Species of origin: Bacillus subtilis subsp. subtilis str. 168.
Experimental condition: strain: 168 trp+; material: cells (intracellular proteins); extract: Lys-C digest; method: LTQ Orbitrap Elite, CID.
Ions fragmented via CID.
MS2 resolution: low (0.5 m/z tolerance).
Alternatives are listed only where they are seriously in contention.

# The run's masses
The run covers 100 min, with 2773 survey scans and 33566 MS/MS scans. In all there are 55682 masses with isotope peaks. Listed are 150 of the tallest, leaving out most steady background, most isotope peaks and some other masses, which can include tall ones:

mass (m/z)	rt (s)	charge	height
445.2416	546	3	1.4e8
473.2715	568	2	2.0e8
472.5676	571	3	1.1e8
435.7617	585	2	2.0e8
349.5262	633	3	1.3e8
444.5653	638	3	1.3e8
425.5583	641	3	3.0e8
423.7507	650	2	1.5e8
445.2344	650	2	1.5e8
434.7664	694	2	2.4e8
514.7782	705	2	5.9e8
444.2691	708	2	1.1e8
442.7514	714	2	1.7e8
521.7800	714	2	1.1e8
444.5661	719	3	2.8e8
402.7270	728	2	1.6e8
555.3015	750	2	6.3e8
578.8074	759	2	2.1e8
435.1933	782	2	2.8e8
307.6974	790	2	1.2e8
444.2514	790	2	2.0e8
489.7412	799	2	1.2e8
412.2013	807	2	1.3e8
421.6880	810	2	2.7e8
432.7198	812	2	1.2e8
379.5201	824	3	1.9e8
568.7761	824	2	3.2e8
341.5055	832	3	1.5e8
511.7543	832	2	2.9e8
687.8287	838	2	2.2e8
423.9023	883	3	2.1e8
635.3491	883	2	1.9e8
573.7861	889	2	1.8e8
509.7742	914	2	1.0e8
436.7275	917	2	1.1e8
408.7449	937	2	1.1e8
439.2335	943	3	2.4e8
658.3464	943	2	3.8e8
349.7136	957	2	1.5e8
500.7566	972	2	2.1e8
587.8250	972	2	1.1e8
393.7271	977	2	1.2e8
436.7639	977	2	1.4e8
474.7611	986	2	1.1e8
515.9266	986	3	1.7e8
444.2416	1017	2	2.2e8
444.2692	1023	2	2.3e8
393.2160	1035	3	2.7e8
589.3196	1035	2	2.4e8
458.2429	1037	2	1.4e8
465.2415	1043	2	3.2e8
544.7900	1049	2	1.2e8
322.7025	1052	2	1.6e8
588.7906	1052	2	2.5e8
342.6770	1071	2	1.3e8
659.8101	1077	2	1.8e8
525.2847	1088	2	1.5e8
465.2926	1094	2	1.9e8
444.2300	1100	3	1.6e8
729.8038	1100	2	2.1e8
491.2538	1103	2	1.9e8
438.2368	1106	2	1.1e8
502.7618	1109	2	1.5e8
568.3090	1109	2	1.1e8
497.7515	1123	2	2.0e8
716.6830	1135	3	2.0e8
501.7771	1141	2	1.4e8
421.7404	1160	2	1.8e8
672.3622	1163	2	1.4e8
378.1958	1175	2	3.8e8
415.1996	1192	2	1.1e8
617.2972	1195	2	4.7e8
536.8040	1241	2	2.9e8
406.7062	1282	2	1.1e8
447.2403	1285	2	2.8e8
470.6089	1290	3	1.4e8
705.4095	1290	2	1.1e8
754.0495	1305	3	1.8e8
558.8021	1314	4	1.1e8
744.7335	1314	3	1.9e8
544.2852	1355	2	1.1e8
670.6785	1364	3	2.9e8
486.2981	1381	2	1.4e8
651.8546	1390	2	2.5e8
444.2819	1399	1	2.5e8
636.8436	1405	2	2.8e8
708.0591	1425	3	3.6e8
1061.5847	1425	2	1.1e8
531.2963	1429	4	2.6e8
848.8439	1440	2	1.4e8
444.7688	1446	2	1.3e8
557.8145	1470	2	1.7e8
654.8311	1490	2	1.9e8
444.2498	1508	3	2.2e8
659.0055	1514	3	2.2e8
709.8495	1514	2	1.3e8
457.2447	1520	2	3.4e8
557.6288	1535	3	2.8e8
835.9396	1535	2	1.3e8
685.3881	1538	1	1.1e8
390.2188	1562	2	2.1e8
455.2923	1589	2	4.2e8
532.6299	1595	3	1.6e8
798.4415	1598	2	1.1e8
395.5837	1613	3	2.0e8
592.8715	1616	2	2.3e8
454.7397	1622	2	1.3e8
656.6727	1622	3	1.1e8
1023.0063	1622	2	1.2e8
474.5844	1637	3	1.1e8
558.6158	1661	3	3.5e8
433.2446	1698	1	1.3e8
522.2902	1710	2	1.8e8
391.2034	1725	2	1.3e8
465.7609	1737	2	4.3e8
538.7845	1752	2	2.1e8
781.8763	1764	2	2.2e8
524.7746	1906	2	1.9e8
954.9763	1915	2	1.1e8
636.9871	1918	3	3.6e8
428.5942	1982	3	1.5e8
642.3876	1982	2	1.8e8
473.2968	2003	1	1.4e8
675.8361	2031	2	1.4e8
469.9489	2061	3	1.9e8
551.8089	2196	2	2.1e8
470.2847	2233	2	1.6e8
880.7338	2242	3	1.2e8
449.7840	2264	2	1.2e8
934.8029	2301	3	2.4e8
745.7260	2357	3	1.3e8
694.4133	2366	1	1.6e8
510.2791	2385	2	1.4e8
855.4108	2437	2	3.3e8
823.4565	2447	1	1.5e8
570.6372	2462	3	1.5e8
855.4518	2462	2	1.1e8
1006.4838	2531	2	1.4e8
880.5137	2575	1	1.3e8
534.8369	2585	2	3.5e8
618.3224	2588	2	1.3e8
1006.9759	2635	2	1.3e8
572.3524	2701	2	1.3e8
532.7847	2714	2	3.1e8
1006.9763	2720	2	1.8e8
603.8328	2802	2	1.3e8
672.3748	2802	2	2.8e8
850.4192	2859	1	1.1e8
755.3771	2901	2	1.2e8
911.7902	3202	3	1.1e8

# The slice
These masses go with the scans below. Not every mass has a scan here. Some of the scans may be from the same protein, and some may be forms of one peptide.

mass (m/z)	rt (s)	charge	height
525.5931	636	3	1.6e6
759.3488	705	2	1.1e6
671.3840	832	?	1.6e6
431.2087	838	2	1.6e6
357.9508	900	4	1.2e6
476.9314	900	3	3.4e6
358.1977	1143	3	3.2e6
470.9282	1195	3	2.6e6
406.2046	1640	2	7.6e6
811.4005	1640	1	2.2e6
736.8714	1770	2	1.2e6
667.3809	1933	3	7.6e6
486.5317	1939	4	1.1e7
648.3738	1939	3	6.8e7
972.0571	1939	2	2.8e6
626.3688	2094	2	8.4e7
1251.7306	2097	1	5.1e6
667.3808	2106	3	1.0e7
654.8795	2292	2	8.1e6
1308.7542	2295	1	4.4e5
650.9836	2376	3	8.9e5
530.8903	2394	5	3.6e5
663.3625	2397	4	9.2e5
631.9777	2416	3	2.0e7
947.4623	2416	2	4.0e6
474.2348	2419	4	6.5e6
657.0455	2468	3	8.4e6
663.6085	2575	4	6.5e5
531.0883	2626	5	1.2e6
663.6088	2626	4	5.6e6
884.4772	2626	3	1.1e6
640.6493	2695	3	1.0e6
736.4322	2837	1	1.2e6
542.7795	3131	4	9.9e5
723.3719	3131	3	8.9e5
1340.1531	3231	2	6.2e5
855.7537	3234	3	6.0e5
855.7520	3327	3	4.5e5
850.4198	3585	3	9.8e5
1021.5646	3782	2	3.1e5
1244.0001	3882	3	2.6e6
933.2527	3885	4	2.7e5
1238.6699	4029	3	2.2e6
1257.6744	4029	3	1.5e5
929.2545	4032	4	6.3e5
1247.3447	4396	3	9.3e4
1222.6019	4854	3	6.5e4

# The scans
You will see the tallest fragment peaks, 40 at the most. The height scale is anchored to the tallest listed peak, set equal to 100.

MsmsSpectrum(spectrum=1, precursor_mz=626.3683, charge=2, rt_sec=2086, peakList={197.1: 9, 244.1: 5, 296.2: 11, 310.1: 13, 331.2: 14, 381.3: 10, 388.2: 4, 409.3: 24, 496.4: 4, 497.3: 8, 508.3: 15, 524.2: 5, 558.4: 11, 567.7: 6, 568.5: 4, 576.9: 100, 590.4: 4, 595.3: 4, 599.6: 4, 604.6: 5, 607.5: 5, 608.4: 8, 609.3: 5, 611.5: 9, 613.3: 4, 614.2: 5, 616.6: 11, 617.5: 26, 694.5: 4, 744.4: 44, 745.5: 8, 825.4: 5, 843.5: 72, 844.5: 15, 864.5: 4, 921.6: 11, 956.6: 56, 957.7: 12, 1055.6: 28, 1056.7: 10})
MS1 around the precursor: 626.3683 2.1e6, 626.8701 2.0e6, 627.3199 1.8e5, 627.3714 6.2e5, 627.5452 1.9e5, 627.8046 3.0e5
Peaks accounted for: y2 +PK = 244.1, y3 +S = 331.2, y4 +G = 388.2, y6 +GI = 558.4, y8 +DA = 744.4, y9 +V = 843.5, y10 +I = 956.6, y11 +V = 1055.6, y12^2+ +P = 576.9, b2 +VP = 197.1, b3 +V = 296.2, b4 +I = 409.3, b5 +V = 508.3, b7 +DA = 694.5, b9 +GI = 864.5, b10 +G = 921.6, y7-18 = 611.5, y9-18 = 825.4, a4 = 381.3, p-18^2+ = 617.5, y8 isotope = 745.5, y9 isotope = 844.5, y10 isotope = 957.7, y11 isotope = 1056.7
Best hit: VPVIVDAGIGSPK (99%)
From: Thiazole synthase (thiG, O31618)

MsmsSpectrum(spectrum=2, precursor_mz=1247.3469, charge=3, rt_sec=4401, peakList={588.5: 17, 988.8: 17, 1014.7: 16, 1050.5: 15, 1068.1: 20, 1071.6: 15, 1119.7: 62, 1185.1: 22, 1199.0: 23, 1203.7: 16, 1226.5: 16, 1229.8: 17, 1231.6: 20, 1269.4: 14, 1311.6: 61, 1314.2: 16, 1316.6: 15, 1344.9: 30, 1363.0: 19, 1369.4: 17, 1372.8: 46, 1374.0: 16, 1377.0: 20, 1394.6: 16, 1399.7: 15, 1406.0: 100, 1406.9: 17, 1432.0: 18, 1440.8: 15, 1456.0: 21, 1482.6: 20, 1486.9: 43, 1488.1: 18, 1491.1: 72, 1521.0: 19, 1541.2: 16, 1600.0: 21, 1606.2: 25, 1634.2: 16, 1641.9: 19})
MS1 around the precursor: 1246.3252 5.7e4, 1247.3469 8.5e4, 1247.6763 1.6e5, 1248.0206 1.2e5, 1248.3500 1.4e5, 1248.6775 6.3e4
Peaks accounted for: y5 = 588.5, y12 = 1372.8, y13 +N = 1486.9, y14 +L = 1600.0, y20^2+ = 1050.5, y23^2+ +SPI = 1199.0, y26^2+ +PGA = 1311.6, y27^2+ +M = 1377.0, b10 = 1119.7, b16 = 1641.9, b21^2+ = 1014.7, y12 isotope = 1374.0, y13 isotope = 1488.1
Best hit: (+26)-LEELGVHAIMPGASPIGSGQGILNPLNLSFIIEQAK (25%); else anything else (75%)
From: Thiazole synthase (thiG, O31618), if the peptide is right

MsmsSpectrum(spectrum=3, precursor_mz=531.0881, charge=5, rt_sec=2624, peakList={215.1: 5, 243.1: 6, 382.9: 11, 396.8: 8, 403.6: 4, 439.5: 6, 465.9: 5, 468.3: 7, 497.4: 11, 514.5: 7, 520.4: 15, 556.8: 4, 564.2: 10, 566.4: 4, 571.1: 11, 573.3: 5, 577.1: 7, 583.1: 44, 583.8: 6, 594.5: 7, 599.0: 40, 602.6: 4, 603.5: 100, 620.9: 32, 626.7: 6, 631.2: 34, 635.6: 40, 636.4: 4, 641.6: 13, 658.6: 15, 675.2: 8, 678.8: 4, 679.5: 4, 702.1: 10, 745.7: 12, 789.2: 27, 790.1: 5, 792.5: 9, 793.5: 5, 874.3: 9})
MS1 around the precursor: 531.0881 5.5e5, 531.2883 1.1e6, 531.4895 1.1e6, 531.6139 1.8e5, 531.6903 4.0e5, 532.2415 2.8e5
Peaks accounted for: y10^2+ = 573.3, y13^2+ +SGL = 702.1, y14^2+ +S = 745.7, y15^2+ +S = 789.2, y16^3+ +L = 564.2, y17^2+ +G = 874.3, y17^3+ = 583.1, y18^3+ +I = 620.9, b2 +IE = 243.1, b5 +EGH = 566.4, b6 +L = 679.5, b7 +L = 792.5, b7^2+ = 396.8, y15-18^3+ = 520.4, y4-18 or y14^3+ = 497.4, y12^2+ or y19^3+ = 658.6, b7 isotope = 793.5
Best hit: IEEGHLLIGLSSSGLHSN(deam)GFSLVRK (85%); else anything else (15%)
From: Phosphoribosylformylglycinamidine cyclo-ligase (purM, P12043)

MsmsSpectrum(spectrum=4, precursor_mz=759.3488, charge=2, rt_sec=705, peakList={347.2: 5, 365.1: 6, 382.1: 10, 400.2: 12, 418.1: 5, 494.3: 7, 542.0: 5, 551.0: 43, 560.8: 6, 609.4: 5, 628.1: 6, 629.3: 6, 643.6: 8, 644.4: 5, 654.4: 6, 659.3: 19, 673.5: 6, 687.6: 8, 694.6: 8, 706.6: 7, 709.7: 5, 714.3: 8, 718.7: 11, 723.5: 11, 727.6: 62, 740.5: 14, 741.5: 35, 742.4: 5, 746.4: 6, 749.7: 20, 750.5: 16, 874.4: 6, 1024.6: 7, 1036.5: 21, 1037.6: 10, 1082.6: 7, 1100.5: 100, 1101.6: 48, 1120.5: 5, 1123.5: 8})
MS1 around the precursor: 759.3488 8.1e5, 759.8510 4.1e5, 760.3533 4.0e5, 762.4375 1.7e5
Peaks accounted for: y4 = 494.3, y5 +D = 609.4, y6 +H = 746.4, y7 +Q = 874.4, y9 +PE = 1100.5, y9^2+ = 551.0, y12^2+ +SSV = 687.6, b5 = 418.1, b10 = 1024.6, b11 +V = 1123.5, y9-18 = 1082.6, b5-18 = 400.2, y9 isotope = 1101.6
Best hit: GSSSVPEQHDVTM(ox)K (99%)
From: Spore protein YabP (yabP, P37558)

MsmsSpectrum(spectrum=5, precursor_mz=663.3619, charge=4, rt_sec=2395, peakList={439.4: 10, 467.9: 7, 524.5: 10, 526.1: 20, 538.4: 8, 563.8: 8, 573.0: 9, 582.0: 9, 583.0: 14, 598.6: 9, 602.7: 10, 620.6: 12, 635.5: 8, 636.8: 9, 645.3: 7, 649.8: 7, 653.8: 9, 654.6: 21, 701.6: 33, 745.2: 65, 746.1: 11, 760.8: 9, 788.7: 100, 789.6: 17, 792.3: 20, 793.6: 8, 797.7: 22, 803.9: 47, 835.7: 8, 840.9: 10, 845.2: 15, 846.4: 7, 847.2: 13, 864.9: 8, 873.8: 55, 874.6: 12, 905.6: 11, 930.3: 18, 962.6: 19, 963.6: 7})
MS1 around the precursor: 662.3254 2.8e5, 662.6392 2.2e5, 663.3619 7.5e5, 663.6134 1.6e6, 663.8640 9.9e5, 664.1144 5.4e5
Against scan 3, this peptide measures about 0.99 Da lighter. Recurring here: scan 3's b7, y13^2+, y14^2+, y15^2+, y17^2+ and y17^3+.
Peaks accounted for: y13^2+ = 701.6, y13^3+ = 467.9, y14^2+ +S = 745.2, y15^2+ +S = 788.7, y16^2+ +L = 845.2, y17^2+ +G = 873.8, y17^3+ = 583.0, y18^2+ +I = 930.3, y22^3+ = 760.8, y23^3+ +E = 803.9, b7 = 792.3, b8 +I = 905.6, b9 +G = 962.6, b11^2+ +LS = 582.0, y10^2+ or b11-18^2+ = 573.0, b9 isotope = 963.6
Best hit: IEEGHLLIGLSSSGLHSNGFSLVRK (99%)
From: Phosphoribosylformylglycinamidine cyclo-ligase (purM, P12043)

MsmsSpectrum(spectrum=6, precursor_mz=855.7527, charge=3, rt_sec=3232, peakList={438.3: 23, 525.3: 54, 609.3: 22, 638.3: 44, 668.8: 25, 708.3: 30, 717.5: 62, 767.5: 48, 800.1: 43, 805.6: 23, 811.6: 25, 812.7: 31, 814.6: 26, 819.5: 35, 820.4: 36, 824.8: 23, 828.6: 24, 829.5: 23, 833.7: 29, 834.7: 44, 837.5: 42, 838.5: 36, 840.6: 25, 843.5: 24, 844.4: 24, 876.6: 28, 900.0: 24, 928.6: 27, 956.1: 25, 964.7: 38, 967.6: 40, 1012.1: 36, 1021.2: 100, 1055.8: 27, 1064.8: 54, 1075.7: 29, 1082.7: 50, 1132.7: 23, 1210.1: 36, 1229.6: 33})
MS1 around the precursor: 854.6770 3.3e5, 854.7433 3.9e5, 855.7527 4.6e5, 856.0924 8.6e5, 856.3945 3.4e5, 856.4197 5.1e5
Peaks accounted for: y3 +YQK = 438.3, y4 +S = 525.3, y5 +L = 638.3, y6 +E = 767.5, y8 +LS = 967.6, y9 +D = 1082.7, y10 +F = 1229.6, y12^2+ +GM(ox) = 717.5, y14^2+ +FG = 819.5, y16^2+ +GG = 876.6, b8 = 814.6, b10 +GG = 928.6, b11 +F = 1075.7, b12 +G = 1132.7, b14^2+ +GM(ox) = 668.8, b16^2+ +FD = 800.1, b18^2+ +LS = 900.0, b19^2+ +E = 964.7, b20^2+ +L = 1021.2, b21^2+ +S = 1064.8, b23^2+ +YQ = 1210.1, b20-18^2+ = 1012.1, b21-18^2+ = 1055.8, a9 = 843.5
Best hit: RLGVMGSLGGFGGM(ox)FDLSELSYQK (95%)
From: Phosphoribosylformylglycinamidine cyclo-ligase (purM, P12043)

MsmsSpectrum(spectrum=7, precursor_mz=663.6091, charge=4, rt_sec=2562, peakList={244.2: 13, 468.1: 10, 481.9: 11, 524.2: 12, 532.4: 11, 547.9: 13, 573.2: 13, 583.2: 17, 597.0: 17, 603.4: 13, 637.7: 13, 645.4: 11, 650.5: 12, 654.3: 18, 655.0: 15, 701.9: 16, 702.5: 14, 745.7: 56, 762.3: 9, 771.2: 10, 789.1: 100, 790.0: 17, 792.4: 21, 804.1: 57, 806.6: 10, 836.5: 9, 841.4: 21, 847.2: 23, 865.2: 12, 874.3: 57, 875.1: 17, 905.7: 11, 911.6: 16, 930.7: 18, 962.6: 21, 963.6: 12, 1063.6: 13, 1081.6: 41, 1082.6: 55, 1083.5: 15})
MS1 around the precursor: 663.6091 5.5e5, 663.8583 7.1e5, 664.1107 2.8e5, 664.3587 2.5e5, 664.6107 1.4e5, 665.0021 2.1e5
Same neutral mass as scan 3, in a different charge state. Recurring here: that scan's b7, y13^2+, y14^2+, y15^2+, y17^2+ and y17^3+.
Peaks accounted for: y7 = 806.6, y13^2+ = 701.9, y14^2+ +S = 745.7, y15^2+ +S = 789.1, y17^2+ +GL = 874.3, y17^3+ = 583.2, y18^2+ +I = 930.7, y23^3+ = 804.1, b7 = 792.4, b8 +I = 905.7, b9 +G = 962.6, b9^2+ = 481.9, b9 isotope = 963.6
Best hit: IEEGHLLIGLSSSGLHSN(deam)GFSLVRK (75%); else anything else (25%)
From: Phosphoribosylformylglycinamidine cyclo-ligase (purM, P12043), if the peptide is right

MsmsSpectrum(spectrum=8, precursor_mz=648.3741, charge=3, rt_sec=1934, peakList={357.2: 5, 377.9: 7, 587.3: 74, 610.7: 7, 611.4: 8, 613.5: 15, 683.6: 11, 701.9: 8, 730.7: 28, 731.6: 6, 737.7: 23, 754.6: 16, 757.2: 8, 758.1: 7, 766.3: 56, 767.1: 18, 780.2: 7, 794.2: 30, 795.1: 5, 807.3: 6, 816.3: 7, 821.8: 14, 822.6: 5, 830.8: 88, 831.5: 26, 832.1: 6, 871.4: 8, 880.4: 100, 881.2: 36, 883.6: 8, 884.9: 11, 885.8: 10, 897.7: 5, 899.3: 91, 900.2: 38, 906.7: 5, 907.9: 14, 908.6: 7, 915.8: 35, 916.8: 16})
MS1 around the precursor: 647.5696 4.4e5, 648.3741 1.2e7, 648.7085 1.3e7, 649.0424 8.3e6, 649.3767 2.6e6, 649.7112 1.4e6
Peaks accounted for: y3 +PLK = 357.2, y6 +GRI = 683.6, y7 +A = 754.6, y7^2+ = 377.9, y8 +E = 883.6, y12^2+ = 701.9, y13^2+ +G = 730.7, y14^2+ +A = 766.3, y15^2+ +E = 830.8, y16^2+ +V = 880.4, y16^3+ = 587.3, y17^2+ +A = 915.8, b9 = 897.7, b14^2+ = 737.7, b15^2+ +I = 794.2, b17^2+ +PL = 899.3, y14-18^2+ = 757.2, y17-18^2+ = 906.7
Best hit: LAVEAGRLSYEAGRIPLK (99%)
From: Thiazole synthase (thiG, O31618)

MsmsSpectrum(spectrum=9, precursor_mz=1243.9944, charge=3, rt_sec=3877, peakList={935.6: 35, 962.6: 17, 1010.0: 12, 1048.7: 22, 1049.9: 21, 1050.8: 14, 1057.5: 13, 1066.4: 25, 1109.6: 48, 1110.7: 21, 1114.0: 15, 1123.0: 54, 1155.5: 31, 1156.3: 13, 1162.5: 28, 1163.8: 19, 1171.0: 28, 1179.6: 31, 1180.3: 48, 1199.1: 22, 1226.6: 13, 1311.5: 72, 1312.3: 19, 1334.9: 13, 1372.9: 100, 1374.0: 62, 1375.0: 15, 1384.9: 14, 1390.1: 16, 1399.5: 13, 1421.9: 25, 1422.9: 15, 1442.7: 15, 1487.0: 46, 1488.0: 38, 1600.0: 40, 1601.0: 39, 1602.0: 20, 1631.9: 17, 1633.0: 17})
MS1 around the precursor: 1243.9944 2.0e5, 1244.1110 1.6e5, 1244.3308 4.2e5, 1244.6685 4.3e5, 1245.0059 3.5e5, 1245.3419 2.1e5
Peaks accounted for: y8 = 935.6, y9 +L = 1048.7, y12 +PLN = 1372.9, y13 +N = 1487.0, y14 +L = 1600.0, y22^2+ = 1155.5, y23^2+ +S = 1199.1, y26^2+ +PGA = 1311.5, y27^2+ +M(ox) = 1384.9, b9 = 962.6, b10 +M(ox) = 1109.6, b14 = 1421.9, b16 +PI = 1631.9, b21^2+ = 1010.0, b22^2+ +I = 1066.4, b23^2+ +L = 1123.0, b24^2+ +N = 1179.6, b10 isotope = 1110.7, y12 isotope = 1374.0, b14 isotope = 1422.9, y13 isotope = 1488.0, y14 isotope = 1601.0, b16 isotope = 1633.0
Best hit: LEELGVHAIM(ox)PGASPIGSGQGILNPLNLSFIIEQAK (90%)
From: Thiazole synthase (thiG, O31618)

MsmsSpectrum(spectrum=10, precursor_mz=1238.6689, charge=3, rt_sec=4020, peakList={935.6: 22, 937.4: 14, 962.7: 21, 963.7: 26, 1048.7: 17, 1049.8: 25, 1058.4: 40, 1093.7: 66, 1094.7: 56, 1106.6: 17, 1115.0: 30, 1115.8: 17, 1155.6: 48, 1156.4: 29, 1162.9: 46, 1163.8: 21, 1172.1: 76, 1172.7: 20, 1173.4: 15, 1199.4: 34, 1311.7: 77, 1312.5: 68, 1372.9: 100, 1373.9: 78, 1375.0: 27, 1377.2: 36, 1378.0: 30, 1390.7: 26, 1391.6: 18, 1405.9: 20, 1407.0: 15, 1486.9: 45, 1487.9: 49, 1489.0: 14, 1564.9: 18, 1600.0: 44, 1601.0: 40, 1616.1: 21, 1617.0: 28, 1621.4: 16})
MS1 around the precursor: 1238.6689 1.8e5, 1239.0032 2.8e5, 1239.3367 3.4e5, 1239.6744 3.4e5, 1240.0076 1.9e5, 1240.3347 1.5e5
Against scan 9, this peptide measures about 15.98 Da lighter. Recurring here: that scan's b9, y8, y9, y12, y13, y14 and y22^2+. Moved by the same mass, divided by the ion's charge: that scan's b10 to 1093.7, b14 to 1405.9, b24^2+ to 1172.1, y27^2+ to 1377.2.
Peaks accounted for: y8 = 935.6, y9 +L = 1048.7, y12 +PLN = 1372.9, y13 +N = 1486.9, y14 +L = 1600.0, y22^2+ = 1155.6, y27^2+ = 1377.2, b9 = 962.7, b10 +M = 1093.7, b14 = 1405.9, b24^2+ = 1172.1, b11-18 = 1172.7, b22^2+ or y31^3+ = 1058.4, b23^2+ or y33^3+ = 1115.0, y10 or b24-18^2+ = 1162.9, b10 isotope = 1094.7, y12 isotope = 1373.9, b14 isotope = 1407.0, y13 isotope = 1487.9, y14 isotope = 1601.0
Best hit: LEELGVHAIMPGASPIGSGQGILNPLNLSFIIEQAK (90%)
From: Thiazole synthase (thiG, O31618)

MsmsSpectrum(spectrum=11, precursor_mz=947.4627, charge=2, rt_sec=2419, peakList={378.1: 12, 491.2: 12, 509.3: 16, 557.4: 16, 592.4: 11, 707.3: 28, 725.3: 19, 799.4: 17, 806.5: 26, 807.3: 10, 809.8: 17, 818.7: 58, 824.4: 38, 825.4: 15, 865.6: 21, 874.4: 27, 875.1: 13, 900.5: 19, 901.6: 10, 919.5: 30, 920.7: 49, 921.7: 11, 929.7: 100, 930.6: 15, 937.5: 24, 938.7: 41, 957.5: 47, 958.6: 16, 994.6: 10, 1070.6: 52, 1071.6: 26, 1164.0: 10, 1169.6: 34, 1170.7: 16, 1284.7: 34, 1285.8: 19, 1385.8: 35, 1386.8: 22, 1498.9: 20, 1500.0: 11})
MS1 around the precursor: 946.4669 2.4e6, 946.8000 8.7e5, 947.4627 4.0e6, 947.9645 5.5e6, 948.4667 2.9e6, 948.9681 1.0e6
Peaks accounted for: y5 = 557.4, y7 +LE = 799.4, y8 +T = 900.5, y9 +G = 957.5, y10 +I = 1070.6, y11 +V = 1169.6, y12 +D = 1284.7, y13 +T = 1385.8, y14 +L = 1498.9, y15^2+ +H = 818.7, b4 = 509.3, b6 +TD = 725.3, b7 +V = 824.4, b8 +I = 937.5, b9 +G = 994.6, b3-18 = 378.1, b4-18 = 491.2, b5-18 = 592.4, b6-18 = 707.3, b7-18 = 806.5, b8-18 = 919.5, p-18^2+ = 938.7, b7-18 isotope = 807.3, b7 isotope = 825.4, y8 isotope = 901.6, y9 isotope = 958.6, y10 isotope = 1071.6, y11 isotope = 1170.7, y12 isotope = 1285.8, y13 isotope = 1386.8, y14 isotope = 1500.0
Best hit: EEHLTDVIGTLESHGEK (99%)
From: Phosphoribosylformylglycinamidine cyclo-ligase (purM, P12043)

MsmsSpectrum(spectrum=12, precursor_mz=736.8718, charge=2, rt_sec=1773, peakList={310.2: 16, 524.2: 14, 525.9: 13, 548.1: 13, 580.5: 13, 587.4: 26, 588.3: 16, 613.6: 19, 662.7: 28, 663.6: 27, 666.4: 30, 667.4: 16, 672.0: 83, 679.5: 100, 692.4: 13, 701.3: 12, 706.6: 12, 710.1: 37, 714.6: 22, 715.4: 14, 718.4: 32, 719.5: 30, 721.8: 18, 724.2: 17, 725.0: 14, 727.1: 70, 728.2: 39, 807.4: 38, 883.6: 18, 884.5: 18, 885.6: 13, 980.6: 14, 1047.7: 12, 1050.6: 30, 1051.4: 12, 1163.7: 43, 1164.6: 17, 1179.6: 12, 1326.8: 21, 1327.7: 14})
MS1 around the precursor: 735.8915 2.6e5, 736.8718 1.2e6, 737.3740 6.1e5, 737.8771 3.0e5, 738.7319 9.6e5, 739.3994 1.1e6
Peaks accounted for: y2 +YK = 310.2, y6 = 666.4, y12^2+ = 679.5, b6 = 692.4, b7 +D = 807.4, b10 +TAA = 1050.6, b10^2+ = 525.9, b11 +I = 1163.7, b12 +Y = 1326.8, y6 isotope = 667.4, b10 isotope = 1051.4, b11 isotope = 1164.6, b12 isotope = 1327.7
Best hit: N(deam)GYRSIDTAAIYK (95%)
From: Glyoxal reductase (yvgN, O32210)

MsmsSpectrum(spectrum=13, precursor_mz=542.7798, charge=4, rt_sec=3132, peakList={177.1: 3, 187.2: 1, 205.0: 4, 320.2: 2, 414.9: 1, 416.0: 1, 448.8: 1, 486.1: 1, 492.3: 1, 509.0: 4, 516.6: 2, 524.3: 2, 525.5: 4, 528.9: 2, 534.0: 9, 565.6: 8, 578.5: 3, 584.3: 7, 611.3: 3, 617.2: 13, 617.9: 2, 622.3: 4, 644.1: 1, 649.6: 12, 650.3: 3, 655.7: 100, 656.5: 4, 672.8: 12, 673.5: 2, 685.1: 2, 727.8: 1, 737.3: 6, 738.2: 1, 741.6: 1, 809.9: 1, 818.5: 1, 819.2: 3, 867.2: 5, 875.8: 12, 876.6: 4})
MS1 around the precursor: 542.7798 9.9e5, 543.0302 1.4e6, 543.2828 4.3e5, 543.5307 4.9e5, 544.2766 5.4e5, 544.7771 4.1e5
Peaks accounted for: y8^2+ = 509.0, y9^2+ +I = 565.6, y11^2+ +TL = 672.8, y15^3+ = 617.2, y16^3+ +D = 655.7, b2 +GF = 205.0, b3 +D = 320.2, y16-18^3+ = 649.6, a2 = 177.1, y14^2+ or b15^2+ = 875.8
Best hit: GFDVNYETLIEEIARRDK (99%)
From: Cytidylate kinase (cmk, P38493)

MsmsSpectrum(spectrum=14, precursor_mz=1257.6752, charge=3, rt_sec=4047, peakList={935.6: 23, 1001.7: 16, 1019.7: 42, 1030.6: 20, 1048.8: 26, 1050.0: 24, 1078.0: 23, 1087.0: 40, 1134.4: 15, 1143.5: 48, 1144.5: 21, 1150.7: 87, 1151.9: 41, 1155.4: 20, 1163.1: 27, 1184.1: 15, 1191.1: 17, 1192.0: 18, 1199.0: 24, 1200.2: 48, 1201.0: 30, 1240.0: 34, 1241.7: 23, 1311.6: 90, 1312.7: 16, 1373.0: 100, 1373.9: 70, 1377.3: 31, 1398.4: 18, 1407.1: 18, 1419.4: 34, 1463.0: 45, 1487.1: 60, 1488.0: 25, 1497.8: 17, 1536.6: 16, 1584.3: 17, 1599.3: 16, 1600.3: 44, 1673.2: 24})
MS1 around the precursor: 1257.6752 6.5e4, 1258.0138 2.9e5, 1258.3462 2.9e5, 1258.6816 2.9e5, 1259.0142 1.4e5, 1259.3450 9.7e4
Peaks accounted for: y8 = 935.6, y9 +L = 1048.8, y10 +N = 1163.1, y12 +PL = 1373.0, y13 +N = 1487.1, y14 +L = 1600.3, y22^2+ = 1155.4, y23^2+ +S = 1199.0, y26^2+ +PGA = 1311.6, b9 = 1019.7, b10 +M = 1150.7, b14 = 1463.0, b16 +PI = 1673.2, b22^2+ = 1087.0, b23^2+ +L = 1143.5, b24^2+ +N = 1200.2, b25-18^2+ = 1240.0, b20^2+ or b9-18 = 1001.7, b23-18^2+ or y33^3+ = 1134.4, b10 isotope = 1151.9, y12 isotope = 1373.9, y13 isotope = 1488.0
Best hit: LEELGVH(cam)AIMPGASPIGSGQGILNPLNLSFIIEQAK (15%); else LE(cam)ELGVHAIMPGASPIGSGQGILNPLNLSFIIEQAK (10%); else LEE(cam)LGVHAIMPGASPIGSGQGILNPLNLSFIIEQAK (10%); else anything else (65%)
The fragments leave the site open.
From: Thiazole synthase (thiG, O31618), if the peptide is right

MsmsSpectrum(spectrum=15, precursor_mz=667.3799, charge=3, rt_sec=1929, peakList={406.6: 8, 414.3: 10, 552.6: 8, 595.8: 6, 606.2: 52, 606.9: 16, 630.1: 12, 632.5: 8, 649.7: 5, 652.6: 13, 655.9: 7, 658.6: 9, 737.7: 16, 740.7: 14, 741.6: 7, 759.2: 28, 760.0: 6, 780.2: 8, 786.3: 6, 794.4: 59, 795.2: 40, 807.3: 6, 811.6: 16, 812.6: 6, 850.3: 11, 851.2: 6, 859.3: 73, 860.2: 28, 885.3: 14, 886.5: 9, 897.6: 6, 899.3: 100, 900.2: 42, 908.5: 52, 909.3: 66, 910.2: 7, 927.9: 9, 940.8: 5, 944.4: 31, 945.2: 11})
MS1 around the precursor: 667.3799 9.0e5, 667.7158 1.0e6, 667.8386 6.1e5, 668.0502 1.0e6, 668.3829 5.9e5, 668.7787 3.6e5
Peaks accounted for: no ion series assigned
Best hit: no peptide assigned

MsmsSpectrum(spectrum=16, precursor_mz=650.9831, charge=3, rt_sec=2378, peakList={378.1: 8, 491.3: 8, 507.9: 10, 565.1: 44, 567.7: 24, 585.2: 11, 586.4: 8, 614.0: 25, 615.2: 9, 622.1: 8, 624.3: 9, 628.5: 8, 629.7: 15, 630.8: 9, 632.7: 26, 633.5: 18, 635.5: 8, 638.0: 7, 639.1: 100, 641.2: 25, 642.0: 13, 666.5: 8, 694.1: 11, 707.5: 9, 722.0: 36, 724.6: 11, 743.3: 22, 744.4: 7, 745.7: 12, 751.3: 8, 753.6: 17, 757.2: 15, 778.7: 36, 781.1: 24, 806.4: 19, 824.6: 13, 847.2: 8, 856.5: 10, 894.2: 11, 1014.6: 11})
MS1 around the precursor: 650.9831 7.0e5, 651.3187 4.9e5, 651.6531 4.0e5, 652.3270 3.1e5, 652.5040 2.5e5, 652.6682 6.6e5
Peaks accounted for: y6 = 743.3, y7 +L = 856.5, y9 +GT = 1014.6, y9^2+ = 507.9, y11^2+ +VI = 614.0, y13^2+ +TD = 722.0, y14^2+ +L = 778.7, y15^2+ +H = 847.2, b7 = 824.6, b3-18 = 378.1, b4-18 = 491.3, b7-18 = 806.4, b16-18^2+ = 894.2, y6 isotope = 744.4
Best hit: EEHLTDVIGTLESHGE(cam)K (30%); else EEHLTDVIGTLESH(cam)GEK (30%); else EEHLTDVIGTLE(cam)SHGEK (10%); else anything else (30%)
The fragments leave the site open.
From: Phosphoribosylformylglycinamidine cyclo-ligase (purM, P12043), if the peptide is right

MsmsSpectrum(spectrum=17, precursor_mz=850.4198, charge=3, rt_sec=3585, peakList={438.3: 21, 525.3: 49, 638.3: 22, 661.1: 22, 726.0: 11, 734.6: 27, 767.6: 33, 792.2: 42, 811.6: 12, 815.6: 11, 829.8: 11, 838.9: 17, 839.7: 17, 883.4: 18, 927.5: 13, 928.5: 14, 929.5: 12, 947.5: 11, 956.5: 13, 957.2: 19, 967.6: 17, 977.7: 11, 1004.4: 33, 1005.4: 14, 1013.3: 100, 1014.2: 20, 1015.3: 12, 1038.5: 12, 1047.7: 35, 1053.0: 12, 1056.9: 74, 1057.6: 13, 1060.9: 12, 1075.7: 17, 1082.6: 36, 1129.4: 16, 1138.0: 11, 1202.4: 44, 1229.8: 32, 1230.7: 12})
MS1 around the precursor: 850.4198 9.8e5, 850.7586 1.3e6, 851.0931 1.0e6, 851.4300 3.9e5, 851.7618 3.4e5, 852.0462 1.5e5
Against scan 6, the neutral mass is about 16.00 Da lighter. The peaks in common include scan 6's b11, y3, y4, y5, y6, y8, y9 and y10. Shifted by that mass, divided by the ion's charge: scan 6's b14^2+ to 661.1, b16^2+ to 792.2, b19^2+ to 956.5, b20^2+ to 1013.3, b21^2+ to 1056.9.
Peaks accounted for: y3 +YQK = 438.3, y4 +S = 525.3, y5 +L = 638.3, y6 +E = 767.6, y8 +LS = 967.6, y9 +D = 1082.6, y10 +F = 1229.8, y14^2+ = 811.6, b10 = 928.5, b11 +F = 1075.7, b14^2+ +GGM = 661.1, b15^2+ +F = 734.6, b16^2+ +D = 792.2, b19^2+ +LSE = 956.5, b20^2+ +L = 1013.3, b21^2+ +S = 1056.9, b22^2+ +Y = 1138.0, b23^2+ +Q = 1202.4, b11-18 = 1057.6, y10 isotope = 1230.7
Best hit: RLGVMGSLGGFGGMFDLSELSYQK (99%)
From: Phosphoribosylformylglycinamidine cyclo-ligase (purM, P12043)

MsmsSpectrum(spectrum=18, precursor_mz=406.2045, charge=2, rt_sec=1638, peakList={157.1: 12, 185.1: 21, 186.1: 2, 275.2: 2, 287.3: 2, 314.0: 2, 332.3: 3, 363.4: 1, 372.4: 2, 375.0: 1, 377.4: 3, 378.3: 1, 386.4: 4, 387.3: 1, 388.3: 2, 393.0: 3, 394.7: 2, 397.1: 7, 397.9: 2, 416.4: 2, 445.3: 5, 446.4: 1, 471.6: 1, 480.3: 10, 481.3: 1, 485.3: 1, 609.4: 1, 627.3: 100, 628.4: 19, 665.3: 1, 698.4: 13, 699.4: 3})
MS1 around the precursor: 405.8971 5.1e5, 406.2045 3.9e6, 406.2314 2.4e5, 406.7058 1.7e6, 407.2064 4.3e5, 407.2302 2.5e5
Peaks accounted for: y4 = 480.3, y5 +F = 627.3, y6 +A = 698.4, b2 +LA = 185.1, b3 +F = 332.3, a2 = 157.1, y4 isotope = 481.3, y5 isotope = 628.4, y6 isotope = 699.4
Best hit: LAFSMDK (99%)
From: Phosphoribosylformylglycinamidine cyclo-ligase (purM, P12043)

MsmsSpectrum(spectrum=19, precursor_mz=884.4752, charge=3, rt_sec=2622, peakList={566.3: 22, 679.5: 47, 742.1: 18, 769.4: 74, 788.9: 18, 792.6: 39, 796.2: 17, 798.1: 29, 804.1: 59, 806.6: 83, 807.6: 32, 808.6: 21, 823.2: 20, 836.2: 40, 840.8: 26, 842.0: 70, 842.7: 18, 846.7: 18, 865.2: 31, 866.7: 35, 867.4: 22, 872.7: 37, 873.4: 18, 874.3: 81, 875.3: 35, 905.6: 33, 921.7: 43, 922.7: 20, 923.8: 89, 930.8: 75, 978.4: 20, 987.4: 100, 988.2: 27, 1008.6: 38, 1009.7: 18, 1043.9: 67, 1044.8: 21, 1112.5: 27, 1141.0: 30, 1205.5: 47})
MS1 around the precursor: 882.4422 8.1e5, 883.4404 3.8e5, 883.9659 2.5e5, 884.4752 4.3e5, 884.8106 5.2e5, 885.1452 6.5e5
The same neutral mass as scan 3, in a different charge state and at about the same time. Recurring here: that scan's b5, b6, b7, y15^2+ and y17^2+.
Peaks accounted for: y7 = 806.6, y8 +N(deam) = 921.7, y9 +S = 1008.6, y15^2+ = 788.9, y17^2+ +GL = 874.3, y18^2+ +I = 930.8, y19^2+ +L = 987.4, y20^2+ +L = 1043.9, y21^2+ +H = 1112.5, y21^3+ = 742.1, y22^2+ +G = 1141.0, y23^2+ +E = 1205.5, y23^3+ = 804.1, b5 = 566.3, b6 +L = 679.5, b7 +L = 792.6, b8 +I = 905.6, b18^2+ = 923.8, b24^3+ = 836.2, y7 isotope = 807.6, y8 isotope = 922.7, y9 isotope = 1009.7
Best hit: IEEGHLLIGLSSSGLHSN(deam)GFSLVRK (85%); else anything else (15%)
From: Phosphoribosylformylglycinamidine cyclo-ligase (purM, P12043)

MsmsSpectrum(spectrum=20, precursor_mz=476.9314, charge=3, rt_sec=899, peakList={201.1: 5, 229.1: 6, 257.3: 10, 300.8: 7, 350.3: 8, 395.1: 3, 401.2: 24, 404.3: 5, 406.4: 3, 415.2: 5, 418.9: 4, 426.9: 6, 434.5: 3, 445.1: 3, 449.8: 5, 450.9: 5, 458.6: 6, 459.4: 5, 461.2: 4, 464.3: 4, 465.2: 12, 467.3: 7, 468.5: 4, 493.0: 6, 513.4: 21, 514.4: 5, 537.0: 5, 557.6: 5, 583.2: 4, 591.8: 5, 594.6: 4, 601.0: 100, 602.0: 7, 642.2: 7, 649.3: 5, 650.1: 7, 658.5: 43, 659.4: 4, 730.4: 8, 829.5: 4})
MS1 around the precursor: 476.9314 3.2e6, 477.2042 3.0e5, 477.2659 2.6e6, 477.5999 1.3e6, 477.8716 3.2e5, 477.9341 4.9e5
Peaks accounted for: y4 = 513.4, y4^2+ = 257.3, y6^2+ +VS = 350.3, y8^2+ +RE = 493.0, y10^2+ +SE = 601.0, y10^3+ = 401.2, y11^2+ +D = 658.5, b2 +LD = 229.1, b4 +SE = 445.1, b6 +RE = 730.4, b7 +V = 829.5, a2 = 201.1, y4 isotope = 514.4
Best hit: LDSEREVSPLRK (99%)
From: Cytidylate kinase (cmk, P38493)

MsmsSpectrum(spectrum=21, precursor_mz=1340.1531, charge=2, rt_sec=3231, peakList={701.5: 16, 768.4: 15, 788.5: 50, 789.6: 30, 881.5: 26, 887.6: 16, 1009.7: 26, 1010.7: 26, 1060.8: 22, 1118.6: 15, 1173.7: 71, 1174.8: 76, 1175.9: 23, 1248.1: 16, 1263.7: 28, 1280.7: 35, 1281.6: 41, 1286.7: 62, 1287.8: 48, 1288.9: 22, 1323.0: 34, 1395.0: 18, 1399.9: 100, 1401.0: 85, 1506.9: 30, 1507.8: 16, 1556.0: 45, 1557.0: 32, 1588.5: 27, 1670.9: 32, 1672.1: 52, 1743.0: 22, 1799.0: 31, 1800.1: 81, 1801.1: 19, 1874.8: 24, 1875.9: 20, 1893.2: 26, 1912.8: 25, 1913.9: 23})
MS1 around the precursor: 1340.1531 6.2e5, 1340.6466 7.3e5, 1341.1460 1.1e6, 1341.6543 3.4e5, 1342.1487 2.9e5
Peaks accounted for: y7 = 701.5, y8 +S = 788.5, y9 +V = 887.6, y12 +NTA = 1173.7, y13 +L = 1286.7, y14 +L = 1399.9, y16 +GV = 1556.0, y17 +D = 1670.9, y19 +GA = 1799.0, b7 = 768.4, b8 +L = 881.5, b10 +GA = 1009.7, b13 +DGV = 1280.7, b15 +LL = 1506.9, y8 isotope = 789.6, y13 isotope = 1287.8, y14 isotope = 1401.0, b15 isotope = 1507.8, y16 isotope = 1557.0
Best hit: DAAYAM(ox)ELGADGVLLNTAVSGADDPVK (90%)
From: Thiazole synthase (thiG, O31618)

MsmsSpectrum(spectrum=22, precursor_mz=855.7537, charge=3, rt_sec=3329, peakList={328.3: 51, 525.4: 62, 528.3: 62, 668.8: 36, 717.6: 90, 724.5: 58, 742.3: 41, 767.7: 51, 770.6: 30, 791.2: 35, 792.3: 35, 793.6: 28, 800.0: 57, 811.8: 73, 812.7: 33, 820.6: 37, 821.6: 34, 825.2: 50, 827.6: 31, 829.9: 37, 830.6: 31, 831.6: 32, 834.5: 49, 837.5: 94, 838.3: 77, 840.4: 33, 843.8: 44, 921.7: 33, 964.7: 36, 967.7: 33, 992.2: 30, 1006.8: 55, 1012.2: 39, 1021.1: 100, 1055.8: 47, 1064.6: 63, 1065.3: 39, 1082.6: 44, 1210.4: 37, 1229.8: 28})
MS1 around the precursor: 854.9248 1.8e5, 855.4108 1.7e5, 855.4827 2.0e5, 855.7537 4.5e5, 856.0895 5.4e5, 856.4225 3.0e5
The same precursor as scan 6, but 2 min later. A modification may sit on another residue here, which would move the fragments between the two sites. Shared peaks include scan 6's b20^2+, b21^2+, b23^2+, y4, y6, y8, y9 and y10.
Peaks accounted for: y4 = 525.4, y6 +EL = 767.7, y8 +LS = 967.7, y9 +D = 1082.6, y10 +F = 1229.8, y14^2+ = 811.8, b7 = 717.6, b14^2+ = 668.8, b16^2+ +FD = 800.0, b19^2+ +LSE = 964.7, b20^2+ +L = 1021.1, b21^2+ +S = 1064.6, b23^2+ +YQ = 1210.4
Best hit: RLGVM(ox)GSLGGFGGMFDLSELSYQK (75%); else RLGVMGSLGGFGGM(ox)FDLSELSYQK (10%)
The fragments leave the site open.
From: Phosphoribosylformylglycinamidine cyclo-ligase (purM, P12043)

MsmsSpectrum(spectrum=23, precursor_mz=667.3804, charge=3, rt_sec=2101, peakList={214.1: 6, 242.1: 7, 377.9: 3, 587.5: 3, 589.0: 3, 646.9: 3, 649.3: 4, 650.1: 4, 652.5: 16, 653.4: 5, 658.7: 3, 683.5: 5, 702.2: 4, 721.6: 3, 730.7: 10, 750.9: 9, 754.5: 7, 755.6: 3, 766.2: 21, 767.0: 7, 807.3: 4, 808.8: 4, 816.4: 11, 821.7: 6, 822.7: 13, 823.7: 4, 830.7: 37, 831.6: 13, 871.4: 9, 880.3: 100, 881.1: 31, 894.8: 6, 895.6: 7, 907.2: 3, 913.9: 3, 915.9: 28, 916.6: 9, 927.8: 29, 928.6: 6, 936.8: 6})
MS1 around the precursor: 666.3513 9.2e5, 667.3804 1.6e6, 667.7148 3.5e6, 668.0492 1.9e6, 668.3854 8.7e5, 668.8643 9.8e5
Compared with scan 8, this peptide measures about 57.02 Da heavier. Shared peaks include that scan's y6, y12^2+, y13^2+, y15^2+, y16^2+ and y17^2+. Moved by the same mass, divided by the ion's charge: that scan's b15^2+ to 822.7, b17^2+ to 927.8.
Peaks accounted for: y6 = 683.5, y12^2+ = 702.2, y13^2+ +G = 730.7, y15^2+ +EA = 830.7, y16^2+ +V = 880.3, y17^2+ +A = 915.9, b15^2+ = 822.7, b17^2+ +PL = 927.8, y14^2+ or b14^2+ = 766.2, b16^2+ or y16-18^2+ = 871.4
Best hit: (cam)-LAVEAGRLSYEAGRIPLK (85%); else anything else (15%)
From: Thiazole synthase (thiG, O31618)

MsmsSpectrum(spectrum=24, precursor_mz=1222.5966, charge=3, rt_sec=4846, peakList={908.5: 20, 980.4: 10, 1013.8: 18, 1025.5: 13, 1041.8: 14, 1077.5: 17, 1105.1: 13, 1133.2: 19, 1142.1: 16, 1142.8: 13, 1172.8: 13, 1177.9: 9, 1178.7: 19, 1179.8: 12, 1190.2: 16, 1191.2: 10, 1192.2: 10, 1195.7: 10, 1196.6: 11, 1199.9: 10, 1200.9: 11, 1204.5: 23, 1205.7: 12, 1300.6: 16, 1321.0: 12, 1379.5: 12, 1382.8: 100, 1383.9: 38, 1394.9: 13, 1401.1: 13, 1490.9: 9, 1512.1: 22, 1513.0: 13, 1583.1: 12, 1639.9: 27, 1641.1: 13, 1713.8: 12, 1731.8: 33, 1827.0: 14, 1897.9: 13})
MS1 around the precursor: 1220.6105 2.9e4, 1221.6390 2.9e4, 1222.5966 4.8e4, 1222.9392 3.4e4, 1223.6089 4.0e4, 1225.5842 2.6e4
Peaks accounted for: y9 = 1025.5, y10 +F = 1172.8, y12 +PL = 1382.8, y15 +GAE = 1639.9, b9 = 908.5, b16 = 1713.8, b17 +L = 1827.0, b18 +A = 1897.9, b22^2+ = 1142.8, b26^2+ = 1394.9, b32^2+ = 1731.8, y12 isotope = 1383.9, y15 isotope = 1641.1
Best hit: HDTIGVDAVAM(ox)C(cam)VNDVLAQ(deam)GAEPLFFLDYLAVGK (60%); else HDTIGVDAVAM(ox)C(cam)VN(deam)DVLAQGAEPLFFLDYLAVGK (10%); else anything else (30%)
The fragments leave the site open.
From: Phosphoribosylformylglycinamidine cyclo-ligase (purM, P12043), if the peptide is right

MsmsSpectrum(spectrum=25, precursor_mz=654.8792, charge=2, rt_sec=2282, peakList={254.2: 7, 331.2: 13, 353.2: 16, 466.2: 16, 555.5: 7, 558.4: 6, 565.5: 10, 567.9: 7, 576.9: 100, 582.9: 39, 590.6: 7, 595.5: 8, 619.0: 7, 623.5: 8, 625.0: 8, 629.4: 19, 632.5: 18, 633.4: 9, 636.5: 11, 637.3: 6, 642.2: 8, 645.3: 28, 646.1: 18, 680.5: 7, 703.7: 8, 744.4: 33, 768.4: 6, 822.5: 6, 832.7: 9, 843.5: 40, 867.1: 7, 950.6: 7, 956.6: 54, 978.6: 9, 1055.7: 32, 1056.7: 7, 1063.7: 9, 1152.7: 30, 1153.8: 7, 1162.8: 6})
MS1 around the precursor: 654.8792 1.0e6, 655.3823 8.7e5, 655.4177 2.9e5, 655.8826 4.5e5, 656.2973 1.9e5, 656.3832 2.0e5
Against scan 1, this peptide measures about 57.02 Da heavier. The peaks in common include that scan's y3, y6, y8, y9, y10, y11 and y12^2+. Moved by the same mass: scan 1's b2 to 254.2, b3 to 353.2, b4 to 466.2, b5 to 565.5, b10 to 978.6.
Peaks accounted for: y3 +SPK = 331.2, y6 +GIG = 558.4, y7 +A = 629.4, y8 +D = 744.4, y9 +V = 843.5, y10 +I = 956.6, y11 +V = 1055.7, y12 +P = 1152.7, y12^2+ = 576.9, b2 +(cam)-VP = 254.2, b3 +V = 353.2, b4 +I = 466.2, b5 +V = 565.5, b6 +D = 680.5, b10 = 978.6, b12 +SP = 1162.8, y12-18^2+ = 567.9, a10 = 950.6, y11 isotope = 1056.7, y12 isotope = 1153.8
Best hit: (cam)-VPVIVDAGIGSPK (85%); else anything else (15%)
From: Thiazole synthase (thiG, O31618)

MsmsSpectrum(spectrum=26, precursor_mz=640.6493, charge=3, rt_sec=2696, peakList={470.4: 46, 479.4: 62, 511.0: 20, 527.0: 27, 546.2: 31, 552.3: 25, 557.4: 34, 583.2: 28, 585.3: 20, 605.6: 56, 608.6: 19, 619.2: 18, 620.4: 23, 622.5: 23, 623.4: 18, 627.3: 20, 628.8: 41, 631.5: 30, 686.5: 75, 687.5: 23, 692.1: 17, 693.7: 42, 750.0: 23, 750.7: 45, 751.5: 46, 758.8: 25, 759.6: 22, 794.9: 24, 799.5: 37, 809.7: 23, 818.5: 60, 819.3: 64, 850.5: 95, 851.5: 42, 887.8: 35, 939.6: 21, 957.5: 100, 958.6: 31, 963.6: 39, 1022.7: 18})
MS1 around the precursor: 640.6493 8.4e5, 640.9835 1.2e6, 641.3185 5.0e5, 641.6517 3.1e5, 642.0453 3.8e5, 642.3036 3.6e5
Relative to scan 11, the neutral mass is about 26.02 Da heavier. Recurring here: that scan's y5, y7, y9 and y15^2+. Shifted by that mass: scan 11's b6 to 751.5, b7 to 850.5, b8 to 963.6.
Peaks accounted for: y4 = 470.4, y5 +S = 557.4, y6 +E = 686.5, y7 +L = 799.5, y9 +GT = 957.5, y9^2+ = 479.4, y13^2+ = 693.7, y14^2+ +L = 750.0, y15^2+ +H = 818.5, y15^3+ = 546.2, b6 = 751.5, b7 +V = 850.5, b8 +I = 963.6, b9^2+ +G = 511.0, b16^2+ = 887.8, y9-18 = 939.6, y10-18^2+ = 527.0, y15-18^2+ = 809.7, y6 isotope = 687.5, b7 isotope = 851.5, y9 isotope = 958.6
Best hit: (+26)-EEHLTDVIGTLESHGEK (80%); else anything else (20%)
From: Phosphoribosylformylglycinamidine cyclo-ligase (purM, P12043), if the peptide is right

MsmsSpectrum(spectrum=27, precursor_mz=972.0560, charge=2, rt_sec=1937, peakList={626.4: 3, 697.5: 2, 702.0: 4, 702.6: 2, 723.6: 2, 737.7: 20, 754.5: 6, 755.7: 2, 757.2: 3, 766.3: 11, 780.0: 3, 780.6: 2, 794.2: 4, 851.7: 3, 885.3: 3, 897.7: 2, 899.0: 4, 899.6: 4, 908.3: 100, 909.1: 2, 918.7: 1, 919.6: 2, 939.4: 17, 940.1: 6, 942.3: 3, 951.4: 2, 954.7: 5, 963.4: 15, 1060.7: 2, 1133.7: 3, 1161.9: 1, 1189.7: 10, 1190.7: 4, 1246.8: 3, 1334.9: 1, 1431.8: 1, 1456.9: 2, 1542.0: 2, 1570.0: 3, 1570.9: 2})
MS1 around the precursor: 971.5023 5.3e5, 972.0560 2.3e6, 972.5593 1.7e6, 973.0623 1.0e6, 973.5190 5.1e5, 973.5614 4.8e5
Same neutral mass as scan 8, in a different charge state and at about the same time. The peaks in common include that scan's b9, y7, y12^2+ and y14^2+.
Peaks accounted for: y5 = 626.4, y7 +AG = 754.5, y10 +SYE = 1133.7, y11 +L = 1246.8, y12^2+ +R = 702.0, y14^2+ +AG = 766.3, b7 = 697.5, b9 +LS = 897.7, b10 +Y = 1060.7, b11 +E = 1189.7, b15-17 = 1570.0, b14^2+ or y7-17 = 737.7, p-18^2+ = 963.4, y7 isotope = 755.7, b11 isotope = 1190.7, b15-17 isotope = 1570.9
Best hit: LAVEAGRLSYEAGRIPLK (99%)
From: Thiazole synthase (thiG, O31618)

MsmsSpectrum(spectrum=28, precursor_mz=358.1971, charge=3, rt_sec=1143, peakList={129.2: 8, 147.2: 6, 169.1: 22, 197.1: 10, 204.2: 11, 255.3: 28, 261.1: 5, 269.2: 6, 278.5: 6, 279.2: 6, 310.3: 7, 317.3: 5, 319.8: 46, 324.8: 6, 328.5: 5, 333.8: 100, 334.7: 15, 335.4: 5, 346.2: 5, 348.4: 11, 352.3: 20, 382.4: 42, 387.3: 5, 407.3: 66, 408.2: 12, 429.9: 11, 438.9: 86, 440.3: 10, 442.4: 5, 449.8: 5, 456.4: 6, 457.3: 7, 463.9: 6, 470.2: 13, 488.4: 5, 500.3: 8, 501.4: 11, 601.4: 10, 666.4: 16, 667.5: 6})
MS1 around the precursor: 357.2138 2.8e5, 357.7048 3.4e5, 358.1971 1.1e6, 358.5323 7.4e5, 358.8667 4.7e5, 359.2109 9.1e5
Peaks accounted for: no ion series assigned
Best hit: not identified

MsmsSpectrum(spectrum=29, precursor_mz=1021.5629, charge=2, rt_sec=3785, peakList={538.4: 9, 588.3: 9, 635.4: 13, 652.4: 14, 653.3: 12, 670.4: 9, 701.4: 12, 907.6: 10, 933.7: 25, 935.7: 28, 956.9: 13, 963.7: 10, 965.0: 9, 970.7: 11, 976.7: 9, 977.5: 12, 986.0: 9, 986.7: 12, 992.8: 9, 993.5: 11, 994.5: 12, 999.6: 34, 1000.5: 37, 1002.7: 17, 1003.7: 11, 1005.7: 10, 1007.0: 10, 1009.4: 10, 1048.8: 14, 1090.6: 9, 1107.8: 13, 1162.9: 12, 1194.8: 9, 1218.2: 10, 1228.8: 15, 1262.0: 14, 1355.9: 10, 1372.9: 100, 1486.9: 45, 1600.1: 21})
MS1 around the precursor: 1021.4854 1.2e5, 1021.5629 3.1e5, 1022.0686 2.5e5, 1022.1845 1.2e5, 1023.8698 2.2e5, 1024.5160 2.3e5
Relative to scan 10, the neutral mass is about 1671.87 Da lighter. Recurring here: that scan's y8, y9, y12, y13 and y14.
Peaks accounted for: y5 = 588.3, y6 +I = 701.4, y8 +SF = 935.7, y9 +L = 1048.8, y10 +N = 1162.9, y12 +PL = 1372.9, y13 +N = 1486.9, y14 +L = 1600.1, b7 = 670.4, b10 +PLN = 994.5, b11 +L = 1107.8, b12 +S = 1194.8, y12-17 = 1355.9, b6-18 = 538.4, b10-18 = 976.7, b10-17 = 977.5, b11-17 = 1090.6
Best hit: SGQGILNPLNLSFIIEQAK (99%)
From: Thiazole synthase (thiG, O31618)

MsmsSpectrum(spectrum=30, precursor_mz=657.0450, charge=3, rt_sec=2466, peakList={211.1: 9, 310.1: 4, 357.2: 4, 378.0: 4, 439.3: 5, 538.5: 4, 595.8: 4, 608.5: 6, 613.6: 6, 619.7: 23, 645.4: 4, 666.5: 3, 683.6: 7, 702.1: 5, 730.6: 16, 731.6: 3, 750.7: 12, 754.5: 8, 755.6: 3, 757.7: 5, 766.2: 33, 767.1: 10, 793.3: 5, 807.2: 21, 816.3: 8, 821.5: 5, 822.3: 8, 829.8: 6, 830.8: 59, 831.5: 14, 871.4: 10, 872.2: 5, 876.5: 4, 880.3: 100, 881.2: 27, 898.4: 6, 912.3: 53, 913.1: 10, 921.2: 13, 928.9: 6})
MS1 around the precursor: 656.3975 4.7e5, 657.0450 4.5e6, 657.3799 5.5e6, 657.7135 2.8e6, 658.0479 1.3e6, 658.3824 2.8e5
Compared with scan 8, this peptide measures about 26.01 Da heavier. Shared peaks include that scan's y3, y6, y7, y12^2+, y13^2+, y14^2+, y15^2+ and y16^2+. Moved by the same mass, divided by the ion's charge: that scan's b14^2+ to 750.7, b15^2+ to 807.2, b17^2+ to 912.3.
Peaks accounted for: y3 +PLK = 357.2, y6 +GRI = 683.6, y7 +A = 754.5, y12^2+ = 702.1, y13^2+ +G = 730.6, y14^2+ +A = 766.2, y15^2+ +E = 830.8, y16^2+ +V = 880.3, b2 +(+26)-LA = 211.1, b3 +V = 310.1, b4 +E = 439.3, b14^2+ = 750.7, b15^2+ +I = 807.2, b17^2+ +PL = 912.3, y6-17 = 666.5, y7 isotope = 755.6
Best hit: (+26)-LAVEAGRLSYEAGRIPLK (80%); else anything else (20%)
From: Thiazole synthase (thiG, O31618), if the peptide is right

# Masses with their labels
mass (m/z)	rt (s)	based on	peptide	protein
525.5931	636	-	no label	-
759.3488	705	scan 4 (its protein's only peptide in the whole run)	GSSSVPEQHDVTM(ox)K	yabP (rests on one peptide)
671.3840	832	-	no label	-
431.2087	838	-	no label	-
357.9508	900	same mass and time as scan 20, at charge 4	LDSEREVSPLRK	cmk
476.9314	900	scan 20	LDSEREVSPLRK	cmk
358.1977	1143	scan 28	no label	-
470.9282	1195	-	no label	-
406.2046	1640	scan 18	LAFSMDK	purM
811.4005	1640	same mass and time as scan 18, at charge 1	LAFSMDK	purM
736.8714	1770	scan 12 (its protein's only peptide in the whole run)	N(deam)GYRSIDTAAIYK	yvgN (rests on one peptide)
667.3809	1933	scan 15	no label	-
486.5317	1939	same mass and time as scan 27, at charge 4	LAVEAGRLSYEAGRIPLK	thiG
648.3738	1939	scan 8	LAVEAGRLSYEAGRIPLK	thiG
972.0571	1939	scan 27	LAVEAGRLSYEAGRIPLK	thiG
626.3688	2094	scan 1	VPVIVDAGIGSPK	thiG
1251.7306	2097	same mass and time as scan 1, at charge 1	VPVIVDAGIGSPK	thiG
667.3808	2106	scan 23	(cam)-LAVEAGRLSYEAGRIPLK	thiG
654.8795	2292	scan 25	(cam)-VPVIVDAGIGSPK	thiG
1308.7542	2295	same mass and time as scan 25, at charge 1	(cam)-VPVIVDAGIGSPK	thiG
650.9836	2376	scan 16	EEHLTDVIGTLESHGE(cam)K (only a guess)	purM, if the peptide is right
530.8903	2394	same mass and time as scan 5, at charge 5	IEEGHLLIGLSSSGLHSNGFSLVRK	purM
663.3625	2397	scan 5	IEEGHLLIGLSSSGLHSNGFSLVRK	purM
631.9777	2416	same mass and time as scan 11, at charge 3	EEHLTDVIGTLESHGEK	purM
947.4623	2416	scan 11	EEHLTDVIGTLESHGEK	purM
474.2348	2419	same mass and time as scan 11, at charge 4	EEHLTDVIGTLESHGEK	purM
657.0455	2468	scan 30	(+26)-LAVEAGRLSYEAGRIPLK (uncertain)	thiG, if the peptide is right
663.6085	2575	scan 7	IEEGHLLIGLSSSGLHSN(deam)GFSLVRK (uncertain)	purM, if the peptide is right
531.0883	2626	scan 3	IEEGHLLIGLSSSGLHSN(deam)GFSLVRK	purM
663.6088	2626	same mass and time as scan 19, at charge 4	IEEGHLLIGLSSSGLHSN(deam)GFSLVRK	purM
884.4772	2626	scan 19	IEEGHLLIGLSSSGLHSN(deam)GFSLVRK	purM
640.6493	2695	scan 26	(+26)-EEHLTDVIGTLESHGEK (uncertain)	purM, if the peptide is right
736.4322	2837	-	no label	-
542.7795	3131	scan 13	GFDVNYETLIEEIARRDK	cmk
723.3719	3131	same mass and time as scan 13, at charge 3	GFDVNYETLIEEIARRDK	cmk
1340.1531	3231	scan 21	DAAYAM(ox)ELGADGVLLNTAVSGADDPVK	thiG
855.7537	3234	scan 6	RLGVMGSLGGFGGM(ox)FDLSELSYQK	purM
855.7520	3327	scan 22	RLGVM(ox)GSLGGFGGMFDLSELSYQK (site uncertain)	purM
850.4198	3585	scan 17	RLGVMGSLGGFGGMFDLSELSYQK	purM
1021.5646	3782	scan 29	SGQGILNPLNLSFIIEQAK	thiG
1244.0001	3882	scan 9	LEELGVHAIM(ox)PGASPIGSGQGILNPLNLSFIIEQAK	thiG
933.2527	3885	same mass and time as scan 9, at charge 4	LEELGVHAIM(ox)PGASPIGSGQGILNPLNLSFIIEQAK	thiG
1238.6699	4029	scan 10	LEELGVHAIMPGASPIGSGQGILNPLNLSFIIEQAK	thiG
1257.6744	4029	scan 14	LEELGVH(cam)AIMPGASPIGSGQGILNPLNLSFIIEQAK (only a guess)	thiG, if the peptide is right
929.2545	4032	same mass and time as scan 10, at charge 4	LEELGVHAIMPGASPIGSGQGILNPLNLSFIIEQAK	thiG
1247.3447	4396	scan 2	(+26)-LEELGVHAIMPGASPIGSGQGILNPLNLSFIIEQAK (only a guess)	thiG, if the peptide is right
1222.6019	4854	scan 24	HDTIGVDAVAM(ox)C(cam)VNDVLAQ(deam)GAEPLFFLDYLAVGK (uncertain)	purM, if the peptide is right

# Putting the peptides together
- Scans 1, 8, 9, 10, 21, 23, 25, 27 and 29: 5 peptides of Thiazole synthase (thiG, O31618). These scans cover residues 143-218 and 225-242 of its 256 residues. Scans 2, 14 and 30 may belong here too.
- Scans 3, 5, 6, 11, 17, 18, 19 and 22: 4 peptides of Phosphoribosylformylglycinamidine cyclo-ligase (purM, P12043). These scans cover residues 31-54, 70-76, 172-196 and 309-325 of its 346 residues. Scans 7, 16, 24 and 26 may belong here too.
- Scans 13 and 20: 2 peptides of Cytidylate kinase (cmk, P38493). These scans cover residues 165-194 of its 224 residues.